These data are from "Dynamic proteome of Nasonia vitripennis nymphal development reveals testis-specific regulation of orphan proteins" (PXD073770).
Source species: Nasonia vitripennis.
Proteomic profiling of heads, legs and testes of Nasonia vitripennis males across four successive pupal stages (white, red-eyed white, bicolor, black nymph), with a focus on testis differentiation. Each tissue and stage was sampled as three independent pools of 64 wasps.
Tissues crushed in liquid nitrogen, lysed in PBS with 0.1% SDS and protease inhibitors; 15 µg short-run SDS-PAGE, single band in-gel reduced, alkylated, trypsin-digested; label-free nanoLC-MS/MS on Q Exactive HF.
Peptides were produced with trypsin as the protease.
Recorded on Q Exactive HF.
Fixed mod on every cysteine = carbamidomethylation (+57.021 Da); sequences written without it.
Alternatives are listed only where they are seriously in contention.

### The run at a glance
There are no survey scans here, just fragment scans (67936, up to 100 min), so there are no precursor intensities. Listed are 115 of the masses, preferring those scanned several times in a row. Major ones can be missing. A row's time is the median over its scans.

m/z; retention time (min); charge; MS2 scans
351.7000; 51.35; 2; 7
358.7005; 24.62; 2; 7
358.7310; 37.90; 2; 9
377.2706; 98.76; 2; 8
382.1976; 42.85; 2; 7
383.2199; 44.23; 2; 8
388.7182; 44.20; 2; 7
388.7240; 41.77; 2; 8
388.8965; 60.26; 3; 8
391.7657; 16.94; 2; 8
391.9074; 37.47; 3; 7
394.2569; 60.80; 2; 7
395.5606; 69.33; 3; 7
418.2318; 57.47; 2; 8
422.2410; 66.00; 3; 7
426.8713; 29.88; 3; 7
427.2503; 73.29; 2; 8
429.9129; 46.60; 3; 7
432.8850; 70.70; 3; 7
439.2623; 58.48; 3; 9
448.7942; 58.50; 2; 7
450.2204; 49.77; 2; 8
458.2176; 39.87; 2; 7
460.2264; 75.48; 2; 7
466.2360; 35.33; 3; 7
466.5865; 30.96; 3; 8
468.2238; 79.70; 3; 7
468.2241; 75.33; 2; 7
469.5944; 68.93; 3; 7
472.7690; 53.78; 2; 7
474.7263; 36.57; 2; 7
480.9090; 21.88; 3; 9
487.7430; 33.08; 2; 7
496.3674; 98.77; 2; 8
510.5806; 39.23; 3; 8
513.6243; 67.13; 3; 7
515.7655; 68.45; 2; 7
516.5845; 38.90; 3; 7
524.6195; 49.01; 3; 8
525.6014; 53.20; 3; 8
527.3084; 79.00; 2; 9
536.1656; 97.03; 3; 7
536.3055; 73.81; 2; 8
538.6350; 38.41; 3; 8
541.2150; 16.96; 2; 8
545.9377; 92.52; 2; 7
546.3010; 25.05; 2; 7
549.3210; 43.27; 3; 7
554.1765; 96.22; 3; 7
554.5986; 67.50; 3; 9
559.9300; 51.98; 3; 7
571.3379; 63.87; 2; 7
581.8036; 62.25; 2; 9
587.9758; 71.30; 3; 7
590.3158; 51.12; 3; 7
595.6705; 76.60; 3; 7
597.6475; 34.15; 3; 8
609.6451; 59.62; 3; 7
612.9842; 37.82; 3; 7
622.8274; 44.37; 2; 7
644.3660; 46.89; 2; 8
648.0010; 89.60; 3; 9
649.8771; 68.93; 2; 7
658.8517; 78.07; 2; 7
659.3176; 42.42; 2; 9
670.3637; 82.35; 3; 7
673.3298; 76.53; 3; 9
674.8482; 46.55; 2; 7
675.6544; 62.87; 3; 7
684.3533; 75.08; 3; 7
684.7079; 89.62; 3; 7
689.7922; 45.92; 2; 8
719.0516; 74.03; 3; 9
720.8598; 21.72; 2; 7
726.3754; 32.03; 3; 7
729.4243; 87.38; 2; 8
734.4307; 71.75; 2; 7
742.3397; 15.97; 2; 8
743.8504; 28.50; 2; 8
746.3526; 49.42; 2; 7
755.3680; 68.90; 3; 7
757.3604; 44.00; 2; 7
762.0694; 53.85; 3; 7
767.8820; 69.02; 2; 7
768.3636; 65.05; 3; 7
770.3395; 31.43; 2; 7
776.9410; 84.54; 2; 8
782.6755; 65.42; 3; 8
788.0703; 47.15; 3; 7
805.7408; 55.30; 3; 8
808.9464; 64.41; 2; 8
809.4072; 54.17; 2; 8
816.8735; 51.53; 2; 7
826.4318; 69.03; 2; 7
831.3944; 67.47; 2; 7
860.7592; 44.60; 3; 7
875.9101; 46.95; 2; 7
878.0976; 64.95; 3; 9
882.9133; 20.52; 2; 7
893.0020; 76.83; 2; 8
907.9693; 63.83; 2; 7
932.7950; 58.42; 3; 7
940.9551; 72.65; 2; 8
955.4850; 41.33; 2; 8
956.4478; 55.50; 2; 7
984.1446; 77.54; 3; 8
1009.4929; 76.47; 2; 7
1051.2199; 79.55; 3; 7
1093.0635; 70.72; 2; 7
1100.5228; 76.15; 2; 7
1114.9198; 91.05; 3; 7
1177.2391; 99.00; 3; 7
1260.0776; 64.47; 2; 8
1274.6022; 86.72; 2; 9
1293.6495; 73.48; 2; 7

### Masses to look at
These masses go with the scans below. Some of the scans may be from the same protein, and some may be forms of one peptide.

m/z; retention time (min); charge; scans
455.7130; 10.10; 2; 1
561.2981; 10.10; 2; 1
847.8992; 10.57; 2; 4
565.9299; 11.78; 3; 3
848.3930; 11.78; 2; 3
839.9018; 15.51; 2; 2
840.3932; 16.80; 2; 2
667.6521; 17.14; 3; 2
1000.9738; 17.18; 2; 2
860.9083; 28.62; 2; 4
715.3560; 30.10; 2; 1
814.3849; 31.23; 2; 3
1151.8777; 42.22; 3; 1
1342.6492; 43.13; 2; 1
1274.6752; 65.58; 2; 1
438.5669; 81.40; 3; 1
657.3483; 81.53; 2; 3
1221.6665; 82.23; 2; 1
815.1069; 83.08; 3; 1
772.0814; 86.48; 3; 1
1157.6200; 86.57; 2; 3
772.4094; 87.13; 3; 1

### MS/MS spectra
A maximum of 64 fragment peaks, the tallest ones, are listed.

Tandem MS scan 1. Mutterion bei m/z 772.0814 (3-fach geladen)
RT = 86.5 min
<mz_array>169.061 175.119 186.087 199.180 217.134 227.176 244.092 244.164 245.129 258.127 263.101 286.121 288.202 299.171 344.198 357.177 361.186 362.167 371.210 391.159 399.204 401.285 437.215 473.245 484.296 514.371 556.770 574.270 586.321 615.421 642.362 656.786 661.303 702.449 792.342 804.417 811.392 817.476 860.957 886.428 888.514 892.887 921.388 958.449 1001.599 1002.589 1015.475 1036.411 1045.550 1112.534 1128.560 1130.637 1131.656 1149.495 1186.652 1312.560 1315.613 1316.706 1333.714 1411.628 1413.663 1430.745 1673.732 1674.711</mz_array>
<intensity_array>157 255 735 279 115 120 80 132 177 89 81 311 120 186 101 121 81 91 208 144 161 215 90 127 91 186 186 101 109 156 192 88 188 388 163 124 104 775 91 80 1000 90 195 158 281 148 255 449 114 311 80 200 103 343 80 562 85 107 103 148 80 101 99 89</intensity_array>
Labelled peaks: 175.12 = y1, 288.20 = y2, 401.29 = y3, 514.37 = y4, 615.42 = y5, 702.45 = y6, 817.48 = y7, 888.51 = y8, 1001.60 = y9, 1130.64 = y10, 1316.71 = y12, 1430.75 = y13, 186.09 = b2, 299.17 = b3, 642.36 = b6, 169.06 = b2-NH3, 199.18 = II-CO internal, 217.13 = PF-CO internal, 227.18 = II internal, 245.13 = PF internal, 344.20 = PFV internal, 357.18 = ELN internal, 586.32 = PFVEL internal
What it could be:
1. GQLPFVELNGEEIADSTIILR (high, 99%)
Protein: Failed axon connections (A0A7M7HDJ2)
Probably co-isolated: GPMLLQDFVYLDEMSHFDR, 3+, precursor 771.70. Ions: 286.12 = b3, 399.20 = b4, 437.22 = y3, 574.27 = y4, 661.30 = y5, 792.34 = y6, 921.39 = y7, 1036.41 = y8, 1149.50 = y9, 1312.56 = y10, 1411.63 = y11, 1673.73 = y13

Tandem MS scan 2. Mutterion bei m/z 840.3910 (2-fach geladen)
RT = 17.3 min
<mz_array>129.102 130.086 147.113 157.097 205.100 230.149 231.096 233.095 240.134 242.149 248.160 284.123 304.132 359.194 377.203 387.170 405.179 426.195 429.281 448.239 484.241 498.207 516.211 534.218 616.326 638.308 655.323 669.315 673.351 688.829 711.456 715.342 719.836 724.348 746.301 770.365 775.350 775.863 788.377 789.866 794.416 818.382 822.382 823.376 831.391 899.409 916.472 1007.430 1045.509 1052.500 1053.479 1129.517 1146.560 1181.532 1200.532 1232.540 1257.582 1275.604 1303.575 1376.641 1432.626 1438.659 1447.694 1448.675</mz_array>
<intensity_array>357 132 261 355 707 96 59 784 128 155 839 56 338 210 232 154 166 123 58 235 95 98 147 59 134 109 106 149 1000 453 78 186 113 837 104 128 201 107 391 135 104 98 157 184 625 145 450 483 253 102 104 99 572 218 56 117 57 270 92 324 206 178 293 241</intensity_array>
Labelled peaks: 147.11 = y1, 248.16 = y2, 377.20 = y3, 448.24 = y4, 616.33 = y6, 673.35 = y7, 788.38 = y8, 916.47 = y9, 1045.51 = y10, 1146.56 = y11, 1275.60 = y12, 638.31 = y12^2, 1376.64 = y13, 688.83 = y13^2, 1447.69 = y14, 724.35 = y14^2, 789.87 = y15^2, 233.10 = b2, 304.13 = b3, 405.18 = b4, 534.22 = b5, 1007.43 = b9, 1232.54 = b12, 1303.58 = b13, 1432.63 = b14, 129.10 = y1-H2O, 130.09 = y1-NH3, 230.15 = y2-H2O, 359.19 = y3-H2O, 770.37 = y8-H2O, 1257.58 = y12-H2O, 715.34 = y14-H2O^2, 387.17 = b4-H2O, 516.21 = b5-H2O, 746.30 = b7-H2O, 205.10 = a2, 831.39 = parent-H2O^2, 231.10 = TE internal, 240.13 = PAA internal
What it could be:
1. TMATETEKN[+0.9840]GPAAETK (high, 99%)
Protein: Failed axon connections (A0A7M7HDJ2)

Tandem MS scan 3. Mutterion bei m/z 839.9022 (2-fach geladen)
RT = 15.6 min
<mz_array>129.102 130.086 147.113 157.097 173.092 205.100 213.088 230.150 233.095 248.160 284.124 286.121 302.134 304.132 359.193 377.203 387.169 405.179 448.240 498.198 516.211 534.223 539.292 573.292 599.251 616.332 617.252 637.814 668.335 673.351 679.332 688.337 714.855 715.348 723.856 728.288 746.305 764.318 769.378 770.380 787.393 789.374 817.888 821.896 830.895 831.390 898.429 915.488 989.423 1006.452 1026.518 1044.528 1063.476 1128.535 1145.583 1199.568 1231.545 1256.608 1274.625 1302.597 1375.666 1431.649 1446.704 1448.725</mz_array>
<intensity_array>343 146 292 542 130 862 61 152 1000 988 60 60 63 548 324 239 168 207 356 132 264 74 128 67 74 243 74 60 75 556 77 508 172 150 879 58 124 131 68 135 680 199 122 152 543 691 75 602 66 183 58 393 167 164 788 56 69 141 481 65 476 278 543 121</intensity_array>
Compared with scan 2, the neutral mass is about 0.98 Da lighter. The peaks in common include that scan's b4, b5, y1, y2, y3, y4, y6 and y7. Moved by the same mass: that scan's b9 to 1006.45, b13 to 1302.60, b14 to 1431.65, y8 to 787.39, y9 to 915.49.
Labelled peaks: 147.11 = y1, 248.16 = y2, 377.20 = y3, 448.24 = y4, 616.33 = y6, 673.35 = y7, 787.39 = y8, 915.49 = y9, 1044.53 = y10, 1145.58 = y11, 573.29 = y11^2, 1274.63 = y12, 637.81 = y12^2, 1375.67 = y13, 688.34 = y13^2, 1446.70 = y14, 723.86 = y14^2, 789.37 = y15^2, 233.10 = b2, 304.13 = b3, 405.18 = b4, 534.22 = b5, 764.32 = b7, 1006.45 = b9, 1063.48 = b10, 1302.60 = b13, 1431.65 = b14, 129.10 = y1-H2O, 130.09 = y1-NH3, 230.15 = y2-H2O, 359.19 = y3-H2O, 769.38 = y8-H2O, 1026.52 = y10-H2O, 1256.61 = y12-H2O, 679.33 = y13-H2O^2, 714.86 = y14-H2O^2, 715.35 = y14-NH3^2, 286.12 = b3-H2O, 387.17 = b4-H2O, 516.21 = b5-H2O, 746.31 = b7-H2O, 989.42 = b9-NH3, 205.10 = a2, 830.90 = parent-H2O^2, 831.39 = parent-NH3^2, 173.09 = AT internal, 284.12 = ATE-H2O internal, 302.13 = ATE internal
What it could be:
1. TMATETEKNGPAAETK (high, 99%)
Protein: Failed axon connections (A0A7M7HDJ2)

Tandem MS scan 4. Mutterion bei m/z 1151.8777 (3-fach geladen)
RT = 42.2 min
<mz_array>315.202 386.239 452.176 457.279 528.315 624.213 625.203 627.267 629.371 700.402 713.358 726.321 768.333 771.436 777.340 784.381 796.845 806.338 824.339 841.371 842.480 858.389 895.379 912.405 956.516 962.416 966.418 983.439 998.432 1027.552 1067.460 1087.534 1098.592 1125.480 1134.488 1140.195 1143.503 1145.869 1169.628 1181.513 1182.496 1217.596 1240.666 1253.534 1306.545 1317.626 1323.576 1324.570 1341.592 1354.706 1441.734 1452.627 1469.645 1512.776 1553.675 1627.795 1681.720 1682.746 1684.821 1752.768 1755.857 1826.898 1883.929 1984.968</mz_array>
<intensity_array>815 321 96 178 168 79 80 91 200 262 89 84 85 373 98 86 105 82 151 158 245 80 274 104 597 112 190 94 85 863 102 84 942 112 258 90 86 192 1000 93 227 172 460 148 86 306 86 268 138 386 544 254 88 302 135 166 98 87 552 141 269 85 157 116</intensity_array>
Labelled peaks: 315.20 = y3, 386.24 = y4, 457.28 = y5, 528.32 = y6, 700.40 = y8, 771.44 = y9, 842.48 = y10, 956.52 = y11, 1027.55 = y12, 1098.59 = y13, 1169.63 = y14, 1240.67 = y15, 1354.71 = y16, 1441.73 = y17, 1512.78 = y18, 1627.80 = y19, 1684.82 = y20, 1755.86 = y21, 1826.90 = y22, 1883.93 = y23, 1984.97 = y24, 841.37 = b8, 912.41 = b9, 983.44 = b10, 1341.59 = b14, 1469.65 = b15, 452.18 = b4-H2O, 625.20 = b6-NH3, 824.34 = b8-NH3, 895.38 = b9-NH3, 966.42 = b10-NH3, 1067.46 = b11-NH3, 1181.51 = b12-H2O, 1182.50 = b12-NH3, 1253.53 = b13-NH3, 627.27 = b13-NH3^2, 1323.58 = b14-H2O, 1324.57 = b14-NH3, 1452.63 = b15-NH3, 726.32 = b15-H2O^2, 1553.68 = b16-NH3, 777.34 = b16-NH3^2, 1681.72 = b18-NH3, 1752.77 = b19-NH3, 962.42 = b21-H2O^2, 998.43 = b22-NH3^2, 1134.49 = b25-NH3^2, 1145.87 = parent-H2O^3
What it could be:
1. QPEDGDKAAATDAAQTGAAGDASNAAAANAAATAAAPAK (high, 99%)
Protein: Failed axon connections (A0A7M7HDJ2)

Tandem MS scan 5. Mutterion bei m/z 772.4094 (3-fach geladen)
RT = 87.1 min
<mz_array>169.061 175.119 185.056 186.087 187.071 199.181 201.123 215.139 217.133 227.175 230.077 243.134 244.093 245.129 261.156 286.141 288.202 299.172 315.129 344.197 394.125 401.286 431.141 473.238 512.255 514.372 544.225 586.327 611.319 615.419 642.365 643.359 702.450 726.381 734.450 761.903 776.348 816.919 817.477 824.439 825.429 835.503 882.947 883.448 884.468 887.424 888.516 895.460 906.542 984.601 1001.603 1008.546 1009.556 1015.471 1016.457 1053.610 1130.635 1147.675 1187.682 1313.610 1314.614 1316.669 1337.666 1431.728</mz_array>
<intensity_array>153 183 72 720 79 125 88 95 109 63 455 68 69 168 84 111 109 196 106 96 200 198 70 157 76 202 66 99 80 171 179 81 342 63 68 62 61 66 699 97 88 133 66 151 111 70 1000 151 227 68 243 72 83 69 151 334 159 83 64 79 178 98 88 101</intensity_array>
Compared with scan 1, this peptide measures about 0.98 Da heavier. Recurring here: that scan's y3, y4, y5, y6, y7, y8, y9 and y10. Shifted by that mass: that scan's y13 to 1431.73.
Labelled peaks: 175.12 = y1, 288.20 = y2, 401.29 = y3, 514.37 = y4, 615.42 = y5, 702.45 = y6, 817.48 = y7, 888.52 = y8, 1001.60 = y9, 1130.64 = y10, 1431.73 = y13, 186.09 = b2, 299.17 = b3, 642.37 = b6, 1314.61 = b12, 169.06 = b2-NH3, 187.07 = GE internal, 199.18 = II-CO internal, 215.14 = TI internal, 217.13 = PF-CO internal, 227.18 = II internal, 243.13 = EL internal, 245.13 = PF internal, 286.14 = LN[+0.9840]G internal, 344.20 = PFV internal, 431.14 = N[+0.9840]GEE internal, 473.24 = PFVE internal, 586.33 = PFVEL internal
What it could be:
1. GQLPFVELN[+0.9840]GEEIADSTIILR (fairly high, 95%)
Protein: Failed axon connections (A0A7M7HDJ2)

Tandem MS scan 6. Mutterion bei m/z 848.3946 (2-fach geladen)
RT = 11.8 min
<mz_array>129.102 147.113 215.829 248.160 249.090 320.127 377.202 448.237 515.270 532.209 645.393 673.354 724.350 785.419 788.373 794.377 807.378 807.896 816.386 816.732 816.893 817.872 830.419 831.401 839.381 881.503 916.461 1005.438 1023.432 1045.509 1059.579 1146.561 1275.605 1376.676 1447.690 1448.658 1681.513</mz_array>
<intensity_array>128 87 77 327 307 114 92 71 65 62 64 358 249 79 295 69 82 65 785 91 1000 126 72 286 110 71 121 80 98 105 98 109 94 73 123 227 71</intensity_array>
Against scan 2, the neutral mass is about 16.01 Da heavier. Recurring here: scan 2's y7, y8, y9, y10, y11, y12, y14 and y14^2. Shifted by that mass: scan 2's b9 to 1023.43.
Labelled peaks: 147.11 = y1, 248.16 = y2, 377.20 = y3, 448.24 = y4, 673.35 = y7, 788.37 = y8, 916.46 = y9, 1045.51 = y10, 1146.56 = y11, 1275.61 = y12, 1447.69 = y14, 724.35 = y14^2, 249.09 = b2, 320.13 = b3, 1023.43 = b9, 129.10 = y1-H2O, 532.21 = b5-H2O, 816.39 = parent-CH4SO^2, 839.38 = parent-H2O^2, 816.89 = parent-CH4SO^2 isotope
What it could be:
1. TM[+15.9949]ATETEKN[+0.9840]GPAAETK (high, 99%)
Protein: Failed axon connections (A0A7M7HDJ2)

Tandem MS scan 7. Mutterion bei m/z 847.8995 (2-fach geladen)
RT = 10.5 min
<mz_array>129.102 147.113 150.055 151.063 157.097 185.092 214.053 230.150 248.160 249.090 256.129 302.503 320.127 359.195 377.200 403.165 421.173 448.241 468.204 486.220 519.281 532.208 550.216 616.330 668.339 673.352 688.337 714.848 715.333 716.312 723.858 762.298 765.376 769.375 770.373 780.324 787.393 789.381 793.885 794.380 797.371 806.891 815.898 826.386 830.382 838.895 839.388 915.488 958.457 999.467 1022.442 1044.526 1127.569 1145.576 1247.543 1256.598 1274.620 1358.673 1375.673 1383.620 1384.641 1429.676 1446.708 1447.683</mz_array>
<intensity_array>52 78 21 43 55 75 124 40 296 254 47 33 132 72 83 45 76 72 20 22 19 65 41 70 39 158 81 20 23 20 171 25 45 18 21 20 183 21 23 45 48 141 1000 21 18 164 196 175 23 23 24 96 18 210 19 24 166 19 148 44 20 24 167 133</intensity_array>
Relative to scan 6, this peptide measures about 0.99 Da lighter. The peaks in common include scan 6's b2, b3, y1, y2, y3, y4 and y7. Moved by the same mass: that scan's b9 to 1022.44, y8 to 787.39, y9 to 915.49, y10 to 1044.53, y11 to 1145.58.
Labelled peaks: 147.11 = y1, 248.16 = y2, 377.20 = y3, 448.24 = y4, 519.28 = y5, 616.33 = y6, 673.35 = y7, 787.39 = y8, 915.49 = y9, 1044.53 = y10, 1145.58 = y11, 1274.62 = y12, 1375.67 = y13, 688.34 = y13^2, 1446.71 = y14, 723.86 = y14^2, 797.37 = y15^2, 249.09 = b2, 320.13 = b3, 421.17 = b4, 550.22 = b5, 1022.44 = b9, 1247.54 = b12, 129.10 = y1-H2O, 230.15 = y2-H2O, 359.20 = y3-H2O, 769.38 = y8-H2O, 770.37 = y8-NH3, 1127.57 = y11-H2O, 1256.60 = y12-H2O, 1429.68 = y14-NH3, 714.85 = y14-H2O^2, 715.33 = y14-NH3^2, 765.38 = y15-CH4SO^2, 185.09 = b2-CH4SO, 256.13 = b3-CH4SO, 403.17 = b4-H2O, 486.22 = b5-CH4SO, 532.21 = b5-H2O, 716.31 = b7-CH4SO, 762.30 = b7-H2O, 815.90 = parent-CH4SO^2, 838.90 = parent-H2O^2, 839.39 = parent-NH3^2
What it could be:
1. TM[+15.9949]ATETEKNGPAAETK (high, 99%)
Protein: Failed axon connections (A0A7M7HDJ2)

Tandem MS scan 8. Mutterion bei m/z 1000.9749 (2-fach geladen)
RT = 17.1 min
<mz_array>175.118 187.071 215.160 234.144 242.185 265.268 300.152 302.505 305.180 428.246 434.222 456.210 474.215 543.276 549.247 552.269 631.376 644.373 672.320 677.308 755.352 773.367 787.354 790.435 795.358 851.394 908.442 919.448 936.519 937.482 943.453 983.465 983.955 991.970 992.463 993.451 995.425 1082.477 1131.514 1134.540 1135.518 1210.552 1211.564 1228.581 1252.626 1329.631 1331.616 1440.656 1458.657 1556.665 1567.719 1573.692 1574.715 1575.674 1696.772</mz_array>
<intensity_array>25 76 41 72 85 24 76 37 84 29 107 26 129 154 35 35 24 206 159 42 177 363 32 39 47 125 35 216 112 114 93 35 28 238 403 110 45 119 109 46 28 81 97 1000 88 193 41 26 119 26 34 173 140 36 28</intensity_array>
Labelled peaks: 234.14 = y2, 305.18 = y3, 434.22 = y4, 549.25 = y5, 677.31 = y6, 919.45 = y8, 1131.51 = y10, 1228.58 = y11, 1329.63 = y12, 1458.66 = y13, 1573.69 = y14, 787.35 = y14^2, 851.39 = y15^2, 943.45 = y17^2, 187.07 = b2, 300.15 = b3, 428.25 = b4, 543.28 = b5, 672.32 = b6, 773.37 = b7, 1567.72 = b14, 1696.77 = b15, 1210.55 = y11-H2O, 1211.56 = y11-NH3, 1440.66 = y13-H2O, 1556.67 = y14-NH3, 755.35 = b7-H2O, 991.97 = parent-H2O^2, 992.46 = parent-NH3^2, 242.19 = LK internal, 474.22 = KDET internal
What it could be:
1. DALKDETPPDNKQDEASK (high, 99%)
Protein: Failed axon connections (A0A7M7HDJ2)

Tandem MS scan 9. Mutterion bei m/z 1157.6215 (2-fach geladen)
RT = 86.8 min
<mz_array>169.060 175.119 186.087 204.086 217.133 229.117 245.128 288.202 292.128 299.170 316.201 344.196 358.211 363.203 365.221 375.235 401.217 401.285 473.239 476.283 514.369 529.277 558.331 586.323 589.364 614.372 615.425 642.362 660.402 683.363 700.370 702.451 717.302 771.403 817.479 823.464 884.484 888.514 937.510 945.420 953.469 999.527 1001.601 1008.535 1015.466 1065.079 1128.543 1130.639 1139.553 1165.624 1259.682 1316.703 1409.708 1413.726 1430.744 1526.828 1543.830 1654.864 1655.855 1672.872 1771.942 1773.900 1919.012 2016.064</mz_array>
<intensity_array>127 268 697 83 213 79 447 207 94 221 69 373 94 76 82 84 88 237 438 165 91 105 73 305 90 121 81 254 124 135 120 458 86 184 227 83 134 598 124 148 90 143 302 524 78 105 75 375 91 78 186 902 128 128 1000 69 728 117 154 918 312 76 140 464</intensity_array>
Same neutral mass as scan 1, at another charge and at about the same time. The peaks in common include scan 1's y4, y6, y7, y8, y9, y10, y12 and y13.
Labelled peaks: 175.12 = y1, 288.20 = y2, 401.29 = y3, 514.37 = y4, 702.45 = y6, 817.48 = y7, 888.51 = y8, 1001.60 = y9, 1130.64 = y10, 1259.68 = y11, 1316.70 = y12, 1430.74 = y13, 1543.83 = y14, 1672.87 = y15, 1771.94 = y16, 1919.01 = y17, 2016.06 = y18, 1008.54 = y18^2, 1065.08 = y19^2, 186.09 = b2, 299.17 = b3, 642.36 = b6, 771.40 = b7, 884.48 = b8, 1413.73 = y13-NH3, 1654.86 = y15-H2O, 1655.86 = y15-NH3, 999.53 = y18-H2O^2, 169.06 = b2-NH3, 217.13 = PF-CO internal, 229.12 = VE internal, 245.13 = PF internal, 344.20 = PFV internal, 358.21 = LPF internal, 473.24 = PFVE internal, 586.32 = PFVEL internal, 700.37 = PFVELN internal
What it could be:
1. GQLPFVELNGEEIADSTIILR (high, 99%)
Protein: Failed axon connections (A0A7M7HDJ2)
Probably co-isolated: YAGVPVDFEEIDIDPNADNNDDLNYAITSIR, 3+, precursor 1156.88. Ions: 292.13 = b3, 375.24 = y3, 476.28 = y4, 589.36 = y5, 660.40 = y6, 823.46 = y7, 937.51 = y8, 1165.62 = y10

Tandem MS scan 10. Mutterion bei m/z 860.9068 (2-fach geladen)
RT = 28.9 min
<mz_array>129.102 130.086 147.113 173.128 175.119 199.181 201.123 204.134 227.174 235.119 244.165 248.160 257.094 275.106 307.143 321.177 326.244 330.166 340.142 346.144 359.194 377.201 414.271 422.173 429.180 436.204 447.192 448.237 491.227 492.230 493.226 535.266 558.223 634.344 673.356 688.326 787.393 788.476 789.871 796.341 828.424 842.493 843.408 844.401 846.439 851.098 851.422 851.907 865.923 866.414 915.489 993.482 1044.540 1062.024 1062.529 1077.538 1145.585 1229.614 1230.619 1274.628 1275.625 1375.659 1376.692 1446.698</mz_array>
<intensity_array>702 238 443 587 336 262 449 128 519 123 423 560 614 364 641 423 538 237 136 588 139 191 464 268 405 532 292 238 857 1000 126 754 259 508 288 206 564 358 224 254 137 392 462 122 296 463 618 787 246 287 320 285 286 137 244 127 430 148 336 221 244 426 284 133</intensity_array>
Relative to scan 3, the neutral mass is about 42.01 Da heavier. The peaks in common include that scan's y8, y9, y10, y11, y12, y13, y13^2 and y14. Shifted by that mass: scan 3's b2 to 275.11, b3 to 346.14, b4 to 447.19.
Labelled peaks: 147.11 = y1, 248.16 = y2, 377.20 = y3, 448.24 = y4, 673.36 = y7, 787.39 = y8, 915.49 = y9, 1044.54 = y10, 1145.59 = y11, 1274.63 = y12, 1375.66 = y13, 688.33 = y13^2, 1446.70 = y14, 275.11 = b2, 346.14 = b3, 447.19 = b4, 129.10 = y1-H2O, 130.09 = y1-NH3, 359.19 = y3-H2O, 257.09 = b2-H2O, 429.18 = b4-H2O, 558.22 = b5-H2O, 851.91 = parent-H2O^2, 1275.63 = y12 isotope
What it could be:
1. [+42.0106]-TMATETEKNGPAAETK (high, 99%)
Protein: Failed axon connections (A0A7M7HDJ2)

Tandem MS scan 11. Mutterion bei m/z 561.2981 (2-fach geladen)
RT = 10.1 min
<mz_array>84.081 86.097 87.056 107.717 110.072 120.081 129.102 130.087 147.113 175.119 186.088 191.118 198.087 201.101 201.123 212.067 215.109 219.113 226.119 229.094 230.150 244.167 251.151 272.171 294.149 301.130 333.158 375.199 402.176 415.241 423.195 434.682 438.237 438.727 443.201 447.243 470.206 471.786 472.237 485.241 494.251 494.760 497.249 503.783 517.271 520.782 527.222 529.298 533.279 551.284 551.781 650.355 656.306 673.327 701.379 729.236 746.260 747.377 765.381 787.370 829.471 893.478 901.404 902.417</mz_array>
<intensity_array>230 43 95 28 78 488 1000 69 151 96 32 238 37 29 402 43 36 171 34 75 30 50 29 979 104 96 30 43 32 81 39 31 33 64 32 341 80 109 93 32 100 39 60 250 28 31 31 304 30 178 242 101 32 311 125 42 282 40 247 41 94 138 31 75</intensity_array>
Labelled peaks: 147.11 = y1, 294.15 = y2, 423.20 = y3, 551.28 = y4, 650.36 = y5, 765.38 = y6, 893.48 = y7, 447.24 = y7^2, 503.78 = y8^2, 472.24 = b4, 129.10 = y1-H2O, 130.09 = y1-NH3, 230.15 = y2-CH4SO, 533.28 = y4-H2O, 701.38 = y6-CH4SO, 747.38 = y6-H2O, 415.24 = y7-CH4SO^2, 438.24 = y7-H2O^2, 438.73 = y7-NH3^2, 471.79 = y8-CH4SO^2, 201.12 = a2, 529.30 = parent-CH4SO^2, 84.08 = Imm-K-NH3, 86.10 = Imm-L/I
What it could be:
1. DIKDVKEM[+15.9949]K (high, 99%)
Protein: Failed axon connections (A0A7M7HDJ2)
Probably co-isolated: FANNPSNNNK, 2+, precursor 560.26. Ions: 219.11 = b2, 333.16 = b3, 375.20 = y3, 673.33 = y6, 787.37 = y7

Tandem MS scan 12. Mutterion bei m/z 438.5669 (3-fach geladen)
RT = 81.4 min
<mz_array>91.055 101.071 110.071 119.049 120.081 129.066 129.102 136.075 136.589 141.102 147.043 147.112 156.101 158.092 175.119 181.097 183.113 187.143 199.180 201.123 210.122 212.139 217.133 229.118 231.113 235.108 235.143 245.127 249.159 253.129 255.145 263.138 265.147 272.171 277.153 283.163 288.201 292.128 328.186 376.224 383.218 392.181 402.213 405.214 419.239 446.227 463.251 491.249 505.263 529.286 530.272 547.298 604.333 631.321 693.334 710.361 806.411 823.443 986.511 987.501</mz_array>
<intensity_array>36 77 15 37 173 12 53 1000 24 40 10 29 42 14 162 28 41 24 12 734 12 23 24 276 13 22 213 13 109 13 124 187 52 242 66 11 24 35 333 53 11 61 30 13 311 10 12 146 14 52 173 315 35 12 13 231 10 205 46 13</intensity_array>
Labelled peaks: 175.12 = y1, 272.17 = y2, 136.59 = y2^2, 419.24 = y3, 210.12 = y3^2, 547.30 = y4, 710.36 = y5, 823.44 = y6, 986.51 = y7, 229.12 = b2, 328.19 = b3, 491.25 = b4, 604.33 = b5, 158.09 = y1-NH3, 255.15 = y2-NH3, 402.21 = y3-NH3, 529.29 = y4-H2O, 530.27 = y4-NH3, 693.33 = y5-NH3, 806.41 = y6-NH3, 201.12 = a2, 463.25 = a4, 217.13 = FP-CO internal, 235.14 = VY-CO internal, 245.13 = FP internal, 249.16 = YL-CO internal, 263.14 = VY internal, 277.15 = YL internal, 292.13 = YQ internal, 376.22 = IVY internal, 405.21 = LYQ internal, 101.07 = Imm-Q, 120.08 = Imm-F, 136.08 = Imm-Y
What it could be:
1. DIVYLYQFPR (high, 99%)
Protein: Failed axon connections (A0A7M7HDJ2)

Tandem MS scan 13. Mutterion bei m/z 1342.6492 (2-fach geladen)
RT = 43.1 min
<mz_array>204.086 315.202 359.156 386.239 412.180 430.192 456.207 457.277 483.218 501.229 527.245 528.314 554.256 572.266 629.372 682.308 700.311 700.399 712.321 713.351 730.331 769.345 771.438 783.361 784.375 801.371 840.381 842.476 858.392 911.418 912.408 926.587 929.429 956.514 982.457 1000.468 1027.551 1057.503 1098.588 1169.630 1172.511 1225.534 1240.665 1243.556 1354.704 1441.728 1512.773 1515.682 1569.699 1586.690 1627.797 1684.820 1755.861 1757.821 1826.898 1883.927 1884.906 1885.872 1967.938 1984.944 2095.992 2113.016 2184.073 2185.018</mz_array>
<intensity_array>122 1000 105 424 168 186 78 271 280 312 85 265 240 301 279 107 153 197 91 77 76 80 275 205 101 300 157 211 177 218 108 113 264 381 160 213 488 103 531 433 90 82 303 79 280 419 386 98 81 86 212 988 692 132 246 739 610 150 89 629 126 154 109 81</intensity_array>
Against scan 4, this peptide measures about 769.33 Da lighter. Shared peaks include that scan's y17, y18, y19, y20, y21, y22, y23 and y24. Shifted by that mass: that scan's b14 to 572.27 (b7 here).
Labelled peaks: 315.20 = y3, 386.24 = y4, 457.28 = y5, 528.31 = y6, 700.40 = y8, 771.44 = y9, 842.48 = y10, 956.51 = y11, 1027.55 = y12, 1098.59 = y13, 1169.63 = y14, 1240.67 = y15, 1354.70 = y16, 1441.73 = y17, 1512.77 = y18, 1627.80 = y19, 1684.82 = y20, 1755.86 = y21, 1826.90 = y22, 1883.93 = y23, 1984.94 = y24, 2113.02 = y25, 2184.07 = y26, 430.19 = b5, 501.23 = b6, 572.27 = b7, 801.37 = b9, 858.39 = b10, 929.43 = b11, 1000.47 = b12, 1057.50 = b13, 1172.51 = b14, 1243.56 = b15, 1515.68 = b18, 1586.69 = b19, 1967.94 = y24-NH3, 2095.99 = y25-NH3, 412.18 = b5-H2O, 483.22 = b6-H2O, 554.26 = b7-H2O, 682.31 = b8-H2O, 783.36 = b9-H2O, 840.38 = b10-H2O, 911.42 = b11-H2O, 912.41 = b11-NH3, 982.46 = b12-H2O, 1225.53 = b15-H2O, 359.16 = AATD internal
What it could be:
1. AAATDAAQTGAAGDASNAAAANAAATAAAPAK (high, 99%)
Protein: Failed axon connections (A0A7M7HDJ2)

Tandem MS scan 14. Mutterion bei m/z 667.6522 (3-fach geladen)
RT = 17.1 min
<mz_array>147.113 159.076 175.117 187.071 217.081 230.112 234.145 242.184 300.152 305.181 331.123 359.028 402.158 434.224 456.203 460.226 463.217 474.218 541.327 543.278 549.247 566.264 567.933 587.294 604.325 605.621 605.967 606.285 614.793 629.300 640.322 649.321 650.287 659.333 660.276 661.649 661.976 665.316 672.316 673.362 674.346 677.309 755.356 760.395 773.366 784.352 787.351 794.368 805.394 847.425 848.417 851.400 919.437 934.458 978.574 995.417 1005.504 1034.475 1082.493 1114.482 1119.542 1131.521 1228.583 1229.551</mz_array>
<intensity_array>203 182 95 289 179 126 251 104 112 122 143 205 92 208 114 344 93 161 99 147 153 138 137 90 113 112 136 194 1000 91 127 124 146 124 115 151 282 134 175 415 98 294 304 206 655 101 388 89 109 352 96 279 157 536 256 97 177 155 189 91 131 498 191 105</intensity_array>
Same neutral mass as scan 8, at another charge and at about the same time. Recurring here: scan 8's y4, y5, y6, y8, y10, y11, y14^2 and y15^2.
Labelled peaks: 147.11 = y1, 234.15 = y2, 305.18 = y3, 434.22 = y4, 549.25 = y5, 677.31 = y6, 805.39 = y7, 919.44 = y8, 460.23 = y8^2, 1034.48 = y9, 1131.52 = y10, 566.26 = y10^2, 1228.58 = y11, 614.79 = y11^2, 665.32 = y12^2, 787.35 = y14^2, 851.40 = y15^2, 567.93 = y15^3, 187.07 = b2, 300.15 = b3, 543.28 = b5, 672.32 = b6, 773.37 = b7, 1082.49 = b10, 784.35 = b14^2, 660.28 = y6-NH3, 606.29 = y11-NH3^2, 934.46 = y17-H2O^2, 755.36 = b7-H2O, 159.08 = a2, 661.65 = parent-H2O^3, 661.98 = parent-NH3^3, 242.18 = LK internal, 474.22 = KDET internal
What it could be:
1. DALKDETPPDNKQDEASK (high, 99%)
Protein: Failed axon connections (A0A7M7HDJ2)

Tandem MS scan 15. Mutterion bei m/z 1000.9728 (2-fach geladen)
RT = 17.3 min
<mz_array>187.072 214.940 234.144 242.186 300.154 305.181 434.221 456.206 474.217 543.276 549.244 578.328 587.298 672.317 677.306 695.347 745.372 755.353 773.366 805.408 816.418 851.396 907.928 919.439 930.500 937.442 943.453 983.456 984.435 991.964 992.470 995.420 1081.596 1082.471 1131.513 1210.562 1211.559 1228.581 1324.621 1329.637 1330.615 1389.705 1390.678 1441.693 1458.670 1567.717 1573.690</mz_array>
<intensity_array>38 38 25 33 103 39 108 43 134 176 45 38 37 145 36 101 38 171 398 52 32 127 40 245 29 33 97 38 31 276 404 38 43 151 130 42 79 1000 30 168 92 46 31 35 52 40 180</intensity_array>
The same neutral mass as scan 14, in a different charge state and at about the same time. Shared peaks include that scan's y4, y5, y6, y7, y8, y10, y11 and y15^2.
Labelled peaks: 234.14 = y2, 305.18 = y3, 434.22 = y4, 549.24 = y5, 677.31 = y6, 805.41 = y7, 919.44 = y8, 1131.51 = y10, 1228.58 = y11, 1329.64 = y12, 1458.67 = y13, 1573.69 = y14, 851.40 = y15^2, 907.93 = y16^2, 943.45 = y17^2, 187.07 = b2, 300.15 = b3, 543.28 = b5, 672.32 = b6, 773.37 = b7, 1324.62 = b12, 1567.72 = b14, 1210.56 = y11-H2O, 1211.56 = y11-NH3, 755.35 = b7-H2O, 745.37 = a7, 991.96 = parent-H2O^2, 992.47 = parent-NH3^2, 242.19 = LK internal, 474.22 = KDET internal
What it could be:
1. DALKDETPPDNKQDEASK (high, 99%)
Protein: Failed axon connections (A0A7M7HDJ2)

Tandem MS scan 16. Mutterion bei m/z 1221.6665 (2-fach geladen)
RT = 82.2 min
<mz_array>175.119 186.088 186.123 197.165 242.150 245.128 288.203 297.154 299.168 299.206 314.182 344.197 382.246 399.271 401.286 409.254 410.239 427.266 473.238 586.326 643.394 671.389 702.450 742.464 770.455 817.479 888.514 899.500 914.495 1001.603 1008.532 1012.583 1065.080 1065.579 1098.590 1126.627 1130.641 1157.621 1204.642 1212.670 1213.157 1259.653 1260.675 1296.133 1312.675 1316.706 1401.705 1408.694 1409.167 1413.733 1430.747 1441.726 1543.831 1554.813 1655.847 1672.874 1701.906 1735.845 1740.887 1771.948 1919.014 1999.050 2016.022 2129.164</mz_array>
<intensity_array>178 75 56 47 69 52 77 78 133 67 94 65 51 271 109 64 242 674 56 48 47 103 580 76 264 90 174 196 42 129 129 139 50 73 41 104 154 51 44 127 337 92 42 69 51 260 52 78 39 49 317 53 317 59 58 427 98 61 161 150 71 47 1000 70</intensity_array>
Relative to scan 9, this peptide measures about 128.09 Da heavier. Recurring here: that scan's y12, y13, y14, y15, y16, y17, y18^2 and y19^2. Shifted by that mass: scan 9's b2 to 314.18 (b3 here), b3 to 427.27 (b4 here), b6 to 770.46 (b7 here), b7 to 899.50 (b8 here), b8 to 1012.58 (b9 here).
Labelled peaks: 175.12 = y1, 288.20 = y2, 401.29 = y3, 702.45 = y6, 817.48 = y7, 888.51 = y8, 1001.60 = y9, 1130.64 = y10, 1316.71 = y12, 1430.75 = y13, 1543.83 = y14, 1672.87 = y15, 1771.95 = y16, 1919.01 = y17, 1008.53 = y18^2, 2129.16 = y19, 1065.08 = y19^2, 1157.62 = y21^2, 186.12 = b2, 314.18 = b3, 427.27 = b4, 671.39 = b6, 770.46 = b7, 899.50 = b8, 1012.58 = b9, 1126.63 = b10, 1312.68 = b12, 1441.73 = b13, 1554.81 = b14, 1740.89 = b16, 1413.73 = y13-NH3, 1655.85 = y15-NH3, 1999.05 = y18-NH3, 297.15 = b3-NH3, 409.25 = b4-H2O, 410.24 = b4-NH3, 399.27 = a4, 643.39 = a6, 742.46 = a7, 1212.67 = parent-H2O^2, 1213.16 = parent-NH3^2, 186.09 = GQ internal, 242.15 = QL internal, 245.13 = PF internal, 344.20 = PFV internal, 473.24 = PFVE internal, 586.33 = PFVEL internal, 1065.58 = y19^2 isotope
What it could be:
1. KGQLPFVELNGEEIADSTIILR (high, 99%)
Protein: Failed axon connections (A0A7M7HDJ2)

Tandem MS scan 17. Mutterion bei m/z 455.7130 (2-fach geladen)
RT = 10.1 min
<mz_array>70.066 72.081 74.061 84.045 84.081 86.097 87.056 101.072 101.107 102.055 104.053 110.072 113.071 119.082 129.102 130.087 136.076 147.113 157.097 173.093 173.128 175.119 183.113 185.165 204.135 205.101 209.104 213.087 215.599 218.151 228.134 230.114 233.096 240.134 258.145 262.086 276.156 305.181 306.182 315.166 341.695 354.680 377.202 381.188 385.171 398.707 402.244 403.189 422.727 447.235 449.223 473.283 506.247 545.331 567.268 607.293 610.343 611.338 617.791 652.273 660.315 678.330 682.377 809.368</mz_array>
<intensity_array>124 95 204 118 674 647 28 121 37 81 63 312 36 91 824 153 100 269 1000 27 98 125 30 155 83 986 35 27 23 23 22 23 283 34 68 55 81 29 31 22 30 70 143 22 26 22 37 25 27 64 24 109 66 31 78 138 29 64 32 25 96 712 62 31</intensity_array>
Against scan 3, the neutral mass is about 768.38 Da lighter. The peaks in common include scan 3's b2 and y1. Shifted by that mass: that scan's y10 to 276.16 (y2 here), y11 to 377.20 (y3 here), y12 to 506.25 (y4 here), y13 to 607.29 (y5 here), y14 to 678.33 (y6 here).
Labelled peaks: 147.11 = y1, 276.16 = y2, 377.20 = y3, 506.25 = y4, 607.29 = y5, 678.33 = y6, 809.37 = y7, 233.10 = b2, 129.10 = y1-H2O, 130.09 = y1-NH3, 258.15 = y2-H2O, 660.32 = y6-H2O, 74.06 = a1, 205.10 = a2, 84.05 = Imm-E-H2O, 84.08 = Imm-K-NH3, 101.11 = Imm-K, 102.06 = Imm-E, 104.05 = Imm-M
What it could be:
1. TMATETEK (high, 99%)
Protein: Failed axon connections (A0A7M7HDJ2)

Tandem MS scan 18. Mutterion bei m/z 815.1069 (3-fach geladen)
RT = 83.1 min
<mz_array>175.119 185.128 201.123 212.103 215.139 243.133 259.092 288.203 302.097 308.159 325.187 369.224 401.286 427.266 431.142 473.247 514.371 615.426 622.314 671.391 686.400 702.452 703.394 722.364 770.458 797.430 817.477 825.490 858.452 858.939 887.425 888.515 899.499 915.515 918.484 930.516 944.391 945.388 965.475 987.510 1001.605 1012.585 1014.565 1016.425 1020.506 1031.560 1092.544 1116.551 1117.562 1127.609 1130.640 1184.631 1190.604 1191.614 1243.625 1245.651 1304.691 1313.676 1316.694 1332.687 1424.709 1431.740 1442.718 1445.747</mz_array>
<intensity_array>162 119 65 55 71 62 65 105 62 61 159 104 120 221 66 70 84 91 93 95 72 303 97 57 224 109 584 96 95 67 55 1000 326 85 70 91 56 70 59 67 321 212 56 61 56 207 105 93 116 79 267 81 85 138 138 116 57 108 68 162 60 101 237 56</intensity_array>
Relative to scan 16, the neutral mass is about 0.98 Da heavier. The peaks in common include that scan's y2, y3, y6, y7, y8, y9, y10 and y12. Moved by the same mass: scan 16's b10 to 1127.61, b12 to 1313.68, b13 to 1442.72, y13 to 1431.74.
Labelled peaks: 175.12 = y1, 288.20 = y2, 401.29 = y3, 514.37 = y4, 615.43 = y5, 702.45 = y6, 817.48 = y7, 888.52 = y8, 1001.61 = y9, 1130.64 = y10, 1316.69 = y12, 1431.74 = y13, 427.27 = b4, 671.39 = b6, 770.46 = b7, 899.50 = b8, 1012.59 = b9, 1127.61 = b10, 1184.63 = b11, 1313.68 = b12, 1442.72 = b13, 965.48 = b18^2, 1424.71 = b13-H2O, 185.13 = IA internal, 215.14 = TI internal, 243.13 = EL internal, 259.09 = EE internal, 302.10 = N[+0.9840]GE internal, 431.14 = N[+0.9840]GEE internal
What it could be:
1. KGQLPFVELN[+0.9840]GEEIADSTIILR (high, 99%)
Protein: Failed axon connections (A0A7M7HDJ2)

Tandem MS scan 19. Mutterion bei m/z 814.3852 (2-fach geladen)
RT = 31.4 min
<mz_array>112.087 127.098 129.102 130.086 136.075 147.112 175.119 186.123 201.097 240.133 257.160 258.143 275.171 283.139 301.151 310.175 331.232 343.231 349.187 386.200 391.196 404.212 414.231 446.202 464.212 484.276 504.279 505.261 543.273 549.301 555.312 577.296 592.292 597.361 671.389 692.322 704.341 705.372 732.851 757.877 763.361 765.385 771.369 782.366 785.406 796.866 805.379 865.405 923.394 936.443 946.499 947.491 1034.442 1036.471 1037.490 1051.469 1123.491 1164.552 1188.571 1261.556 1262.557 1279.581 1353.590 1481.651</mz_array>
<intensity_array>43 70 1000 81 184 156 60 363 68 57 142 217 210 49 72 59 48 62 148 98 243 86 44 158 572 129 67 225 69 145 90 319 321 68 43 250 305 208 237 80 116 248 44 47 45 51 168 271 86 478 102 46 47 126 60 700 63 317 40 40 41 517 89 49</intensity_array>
Labelled peaks: 147.11 = y1, 275.17 = y2, 404.21 = y3, 505.26 = y4, 592.29 = y5, 705.37 = y6, 865.41 = y7, 936.44 = y8, 1051.47 = y9, 1164.55 = y10, 1279.58 = y11, 704.34 = y12^2, 732.85 = y13^2, 349.19 = b3, 464.21 = b4, 577.30 = b5, 692.32 = b6, 763.36 = b7, 923.39 = b8, 1036.47 = b9, 1353.59 = b12, 1481.65 = b13, 129.10 = y1-H2O, 130.09 = y1-NH3, 257.16 = y2-H2O, 258.14 = y2-NH3, 386.20 = y3-H2O, 1034.44 = y9-NH3, 1262.56 = y11-NH3, 446.20 = b4-H2O, 549.30 = a5, 805.38 = parent-H2O^2, 186.12 = GK internal, 301.15 = GKD internal, 414.23 = GKDI internal, 136.08 = Imm-Y
What it could be:
1. YGKDIDACLSTEQK (high, 99%)
Protein: Failed axon connections (A0A7M7HDJ2)

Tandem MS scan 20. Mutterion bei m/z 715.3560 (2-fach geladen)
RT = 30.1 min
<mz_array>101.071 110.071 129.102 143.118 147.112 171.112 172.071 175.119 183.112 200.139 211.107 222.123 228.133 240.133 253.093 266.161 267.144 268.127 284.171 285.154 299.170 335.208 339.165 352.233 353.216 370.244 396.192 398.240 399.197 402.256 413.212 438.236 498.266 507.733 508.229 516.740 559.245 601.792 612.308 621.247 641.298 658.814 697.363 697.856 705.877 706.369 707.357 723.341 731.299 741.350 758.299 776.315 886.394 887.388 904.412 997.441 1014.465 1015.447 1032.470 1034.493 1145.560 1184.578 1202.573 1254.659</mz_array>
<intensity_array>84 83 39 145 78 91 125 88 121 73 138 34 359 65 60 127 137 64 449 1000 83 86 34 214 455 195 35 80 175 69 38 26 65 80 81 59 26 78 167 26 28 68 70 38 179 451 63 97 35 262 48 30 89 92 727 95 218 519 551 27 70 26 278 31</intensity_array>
Labelled peaks: 147.11 = y1, 284.17 = y2, 399.20 = y3, 498.27 = y4, 612.31 = y5, 741.35 = y6, 904.41 = y7, 1032.47 = y8, 516.74 = y8^2, 1145.56 = y9, 1202.57 = y10, 601.79 = y10^2, 658.81 = y11^2, 228.13 = b2, 285.15 = b3, 398.24 = b4, 129.10 = y1-H2O, 266.16 = y2-H2O, 723.34 = y6-H2O, 886.39 = y7-H2O, 887.39 = y7-NH3, 1014.47 = y8-H2O, 1015.45 = y8-NH3, 507.73 = y8-H2O^2, 508.23 = y8-NH3^2, 211.11 = b2-NH3, 267.14 = b3-H2O, 268.13 = b3-NH3, 200.14 = a2, 370.24 = a4, 143.12 = GI-CO internal, 171.11 = GI internal, 172.07 = NG internal, 253.09 = DH internal, 299.17 = GIQ internal, 413.21 = NGIQ internal, 101.07 = Imm-Q, 110.07 = Imm-H
What it could be:
1. LNGIQYENVDHK (high, 99%)
Protein: Failed axon connections (A0A7M7HDJ2)

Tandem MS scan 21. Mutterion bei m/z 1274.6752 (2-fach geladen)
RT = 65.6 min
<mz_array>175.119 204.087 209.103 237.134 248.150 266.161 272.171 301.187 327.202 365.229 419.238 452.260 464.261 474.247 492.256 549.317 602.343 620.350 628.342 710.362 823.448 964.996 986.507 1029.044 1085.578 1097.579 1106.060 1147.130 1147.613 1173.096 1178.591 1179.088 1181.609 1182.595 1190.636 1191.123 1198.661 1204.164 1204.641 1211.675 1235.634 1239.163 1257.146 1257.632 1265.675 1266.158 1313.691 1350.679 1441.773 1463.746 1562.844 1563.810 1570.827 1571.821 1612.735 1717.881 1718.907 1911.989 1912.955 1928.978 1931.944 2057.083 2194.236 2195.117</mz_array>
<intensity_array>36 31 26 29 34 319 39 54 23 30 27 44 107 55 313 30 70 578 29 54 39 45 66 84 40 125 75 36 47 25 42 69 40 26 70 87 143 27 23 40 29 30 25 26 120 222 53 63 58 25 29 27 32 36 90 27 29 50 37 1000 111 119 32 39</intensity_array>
Against scan 12, the neutral mass is about 1234.66 Da heavier. The peaks in common include that scan's y1, y2, y3, y5, y6 and y7. Moved by the same mass: that scan's b2 to 1463.75 (b13 here), b3 to 1562.84 (b14 here).
Labelled peaks: 175.12 = y1, 272.17 = y2, 419.24 = y3, 710.36 = y5, 823.45 = y6, 986.51 = y7, 1085.58 = y8, 1198.66 = y9, 1313.69 = y10, 1441.77 = y11, 1570.83 = y12, 1717.88 = y13, 1928.98 = y15, 965.00 = y15^2, 2057.08 = y16, 1029.04 = y16^2, 1097.58 = y17^2, 1190.64 = y19^2, 1239.16 = y20^2, 492.26 = b5, 620.35 = b6, 1235.63 = b11, 1350.68 = b12, 1463.75 = b13, 1562.84 = b14, 1911.99 = y15-NH3, 1181.61 = y19-H2O^2, 474.25 = b5-H2O, 602.34 = b6-H2O, 1178.59 = b20-H2O^2, 1179.09 = b20-NH3^2, 464.26 = a5, 1265.68 = parent-H2O^2, 1266.16 = parent-NH3^2, 237.13 = VH internal, 266.16 = HK internal, 365.23 = VHK internal, 452.26 = SVHK internal, 549.32 = PSVHK internal, 1571.82 = y12 isotope
What it could be:
1. APSVHKPNFEKDIVYLYQFPR (high, 99%)
Protein: Failed axon connections (A0A7M7HDJ2)

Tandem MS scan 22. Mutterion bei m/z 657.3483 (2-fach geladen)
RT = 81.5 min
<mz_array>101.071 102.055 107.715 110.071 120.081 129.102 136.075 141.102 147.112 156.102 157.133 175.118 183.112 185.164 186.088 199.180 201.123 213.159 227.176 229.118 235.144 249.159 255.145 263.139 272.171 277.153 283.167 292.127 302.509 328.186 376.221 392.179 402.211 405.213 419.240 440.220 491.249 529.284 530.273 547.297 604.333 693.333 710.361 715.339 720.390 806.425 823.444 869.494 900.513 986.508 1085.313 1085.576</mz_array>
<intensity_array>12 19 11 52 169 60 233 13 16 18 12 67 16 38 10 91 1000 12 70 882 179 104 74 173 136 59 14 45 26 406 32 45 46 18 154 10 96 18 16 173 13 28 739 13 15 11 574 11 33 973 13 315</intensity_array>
The same neutral mass as scan 12, in a different charge state and at about the same time. Recurring here: scan 12's b5, y1, y2, y3, y4, y5, y6 and y7.
Labelled peaks: 175.12 = y1, 272.17 = y2, 419.24 = y3, 547.30 = y4, 710.36 = y5, 823.44 = y6, 986.51 = y7, 1085.58 = y8, 229.12 = b2, 328.19 = b3, 491.25 = b4, 604.33 = b5, 255.15 = y2-NH3, 402.21 = y3-NH3, 529.28 = y4-H2O, 530.27 = y4-NH3, 693.33 = y5-NH3, 806.43 = y6-NH3, 201.12 = a2, 185.16 = IV-CO internal, 213.16 = IV internal, 235.14 = VY-CO internal, 249.16 = YL-CO internal, 263.14 = VY internal, 277.15 = YL internal, 292.13 = YQ internal, 376.22 = IVY internal, 405.21 = LYQ internal, 440.22 = YLY internal, 101.07 = Imm-Q, 120.08 = Imm-F, 136.08 = Imm-Y
What it could be:
1. DIVYLYQFPR (high, 99%)
Protein: Failed axon connections (A0A7M7HDJ2)

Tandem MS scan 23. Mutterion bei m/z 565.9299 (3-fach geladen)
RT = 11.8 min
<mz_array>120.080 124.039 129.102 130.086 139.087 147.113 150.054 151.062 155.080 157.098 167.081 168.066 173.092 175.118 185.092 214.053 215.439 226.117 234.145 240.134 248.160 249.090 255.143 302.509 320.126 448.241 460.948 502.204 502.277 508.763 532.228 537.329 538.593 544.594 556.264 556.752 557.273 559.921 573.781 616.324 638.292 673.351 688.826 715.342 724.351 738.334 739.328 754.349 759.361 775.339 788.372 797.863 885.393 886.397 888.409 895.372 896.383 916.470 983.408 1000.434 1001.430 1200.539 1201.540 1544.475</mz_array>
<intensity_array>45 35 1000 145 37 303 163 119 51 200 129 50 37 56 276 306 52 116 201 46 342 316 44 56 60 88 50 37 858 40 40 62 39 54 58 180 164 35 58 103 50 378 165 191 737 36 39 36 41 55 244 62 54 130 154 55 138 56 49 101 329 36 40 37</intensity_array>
Same neutral mass as scan 6, in a different charge state and at about the same time. Shared peaks include that scan's b3, y1, y2, y4, y7, y8, y9 and y14^2.
Labelled peaks: 147.11 = y1, 248.16 = y2, 448.24 = y4, 616.32 = y6, 673.35 = y7, 788.37 = y8, 916.47 = y9, 573.78 = y11^2, 688.83 = y13^2, 724.35 = y14^2, 797.86 = y15^2, 249.09 = b2, 320.13 = b3, 775.34 = b15^2, 129.10 = y1-H2O, 130.09 = y1-NH3, 715.34 = y14-H2O^2, 185.09 = b2-CH4SO, 544.59 = parent-CH4SO^3, 559.92 = parent-H2O^3, 226.12 = GPA internal, 240.13 = PAA internal
What it could be:
1. TM[+15.9949]ATETEKN[+0.9840]GPAAETK (high, 99%)
Protein: Failed axon connections (A0A7M7HDJ2)

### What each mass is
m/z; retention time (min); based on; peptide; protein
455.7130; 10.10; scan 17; TMATETEK; Failed axon connections (A0A7M7HDJ2)
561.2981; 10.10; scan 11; DIKDVKEM[+15.9949]K; Failed axon connections (A0A7M7HDJ2)
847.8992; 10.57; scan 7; TM[+15.9949]ATETEKNGPAAETK; Failed axon connections (A0A7M7HDJ2)
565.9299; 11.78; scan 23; TM[+15.9949]ATETEKN[+0.9840]GPAAETK; Failed axon connections (A0A7M7HDJ2)
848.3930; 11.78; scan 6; TM[+15.9949]ATETEKN[+0.9840]GPAAETK; Failed axon connections (A0A7M7HDJ2)
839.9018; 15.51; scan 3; TMATETEKNGPAAETK; Failed axon connections (A0A7M7HDJ2)
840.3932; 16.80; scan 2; TMATETEKN[+0.9840]GPAAETK; Failed axon connections (A0A7M7HDJ2)
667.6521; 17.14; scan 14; DALKDETPPDNKQDEASK; Failed axon connections (A0A7M7HDJ2)
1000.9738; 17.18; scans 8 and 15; DALKDETPPDNKQDEASK; Failed axon connections (A0A7M7HDJ2)
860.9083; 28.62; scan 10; [+42.0106]-TMATETEKNGPAAETK; Failed axon connections (A0A7M7HDJ2)
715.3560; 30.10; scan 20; LNGIQYENVDHK; Failed axon connections (A0A7M7HDJ2)
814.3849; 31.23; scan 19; YGKDIDACLSTEQK; Failed axon connections (A0A7M7HDJ2)
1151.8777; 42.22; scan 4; QPEDGDKAAATDAAQTGAAGDASNAAAANAAATAAAPAK; Failed axon connections (A0A7M7HDJ2)
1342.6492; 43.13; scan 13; AAATDAAQTGAAGDASNAAAANAAATAAAPAK; Failed axon connections (A0A7M7HDJ2)
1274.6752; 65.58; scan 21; APSVHKPNFEKDIVYLYQFPR; Failed axon connections (A0A7M7HDJ2)
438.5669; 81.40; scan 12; DIVYLYQFPR; Failed axon connections (A0A7M7HDJ2)
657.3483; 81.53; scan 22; DIVYLYQFPR; Failed axon connections (A0A7M7HDJ2)
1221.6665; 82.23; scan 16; KGQLPFVELNGEEIADSTIILR; Failed axon connections (A0A7M7HDJ2)
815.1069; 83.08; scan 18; KGQLPFVELN[+0.9840]GEEIADSTIILR; Failed axon connections (A0A7M7HDJ2)
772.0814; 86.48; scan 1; GQLPFVELNGEEIADSTIILR; Failed axon connections (A0A7M7HDJ2)
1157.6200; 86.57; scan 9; GQLPFVELNGEEIADSTIILR; Failed axon connections (A0A7M7HDJ2)
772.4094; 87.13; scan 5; GQLPFVELN[+0.9840]GEEIADSTIILR; Failed axon connections (A0A7M7HDJ2)

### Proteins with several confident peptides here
- Scans 1, 2, 3, 4, 5, 6, 7, 8, 9, 10, 11, 12, 13, 14, 15, 16, 17, 18, 19, 20, 21, 22 and 23: 12 peptides of Failed axon connections (A0A7M7HDJ2). These scans cover residues 2-44, 58-117, 137-148, 155-176 and 182-195 of its 425 residues.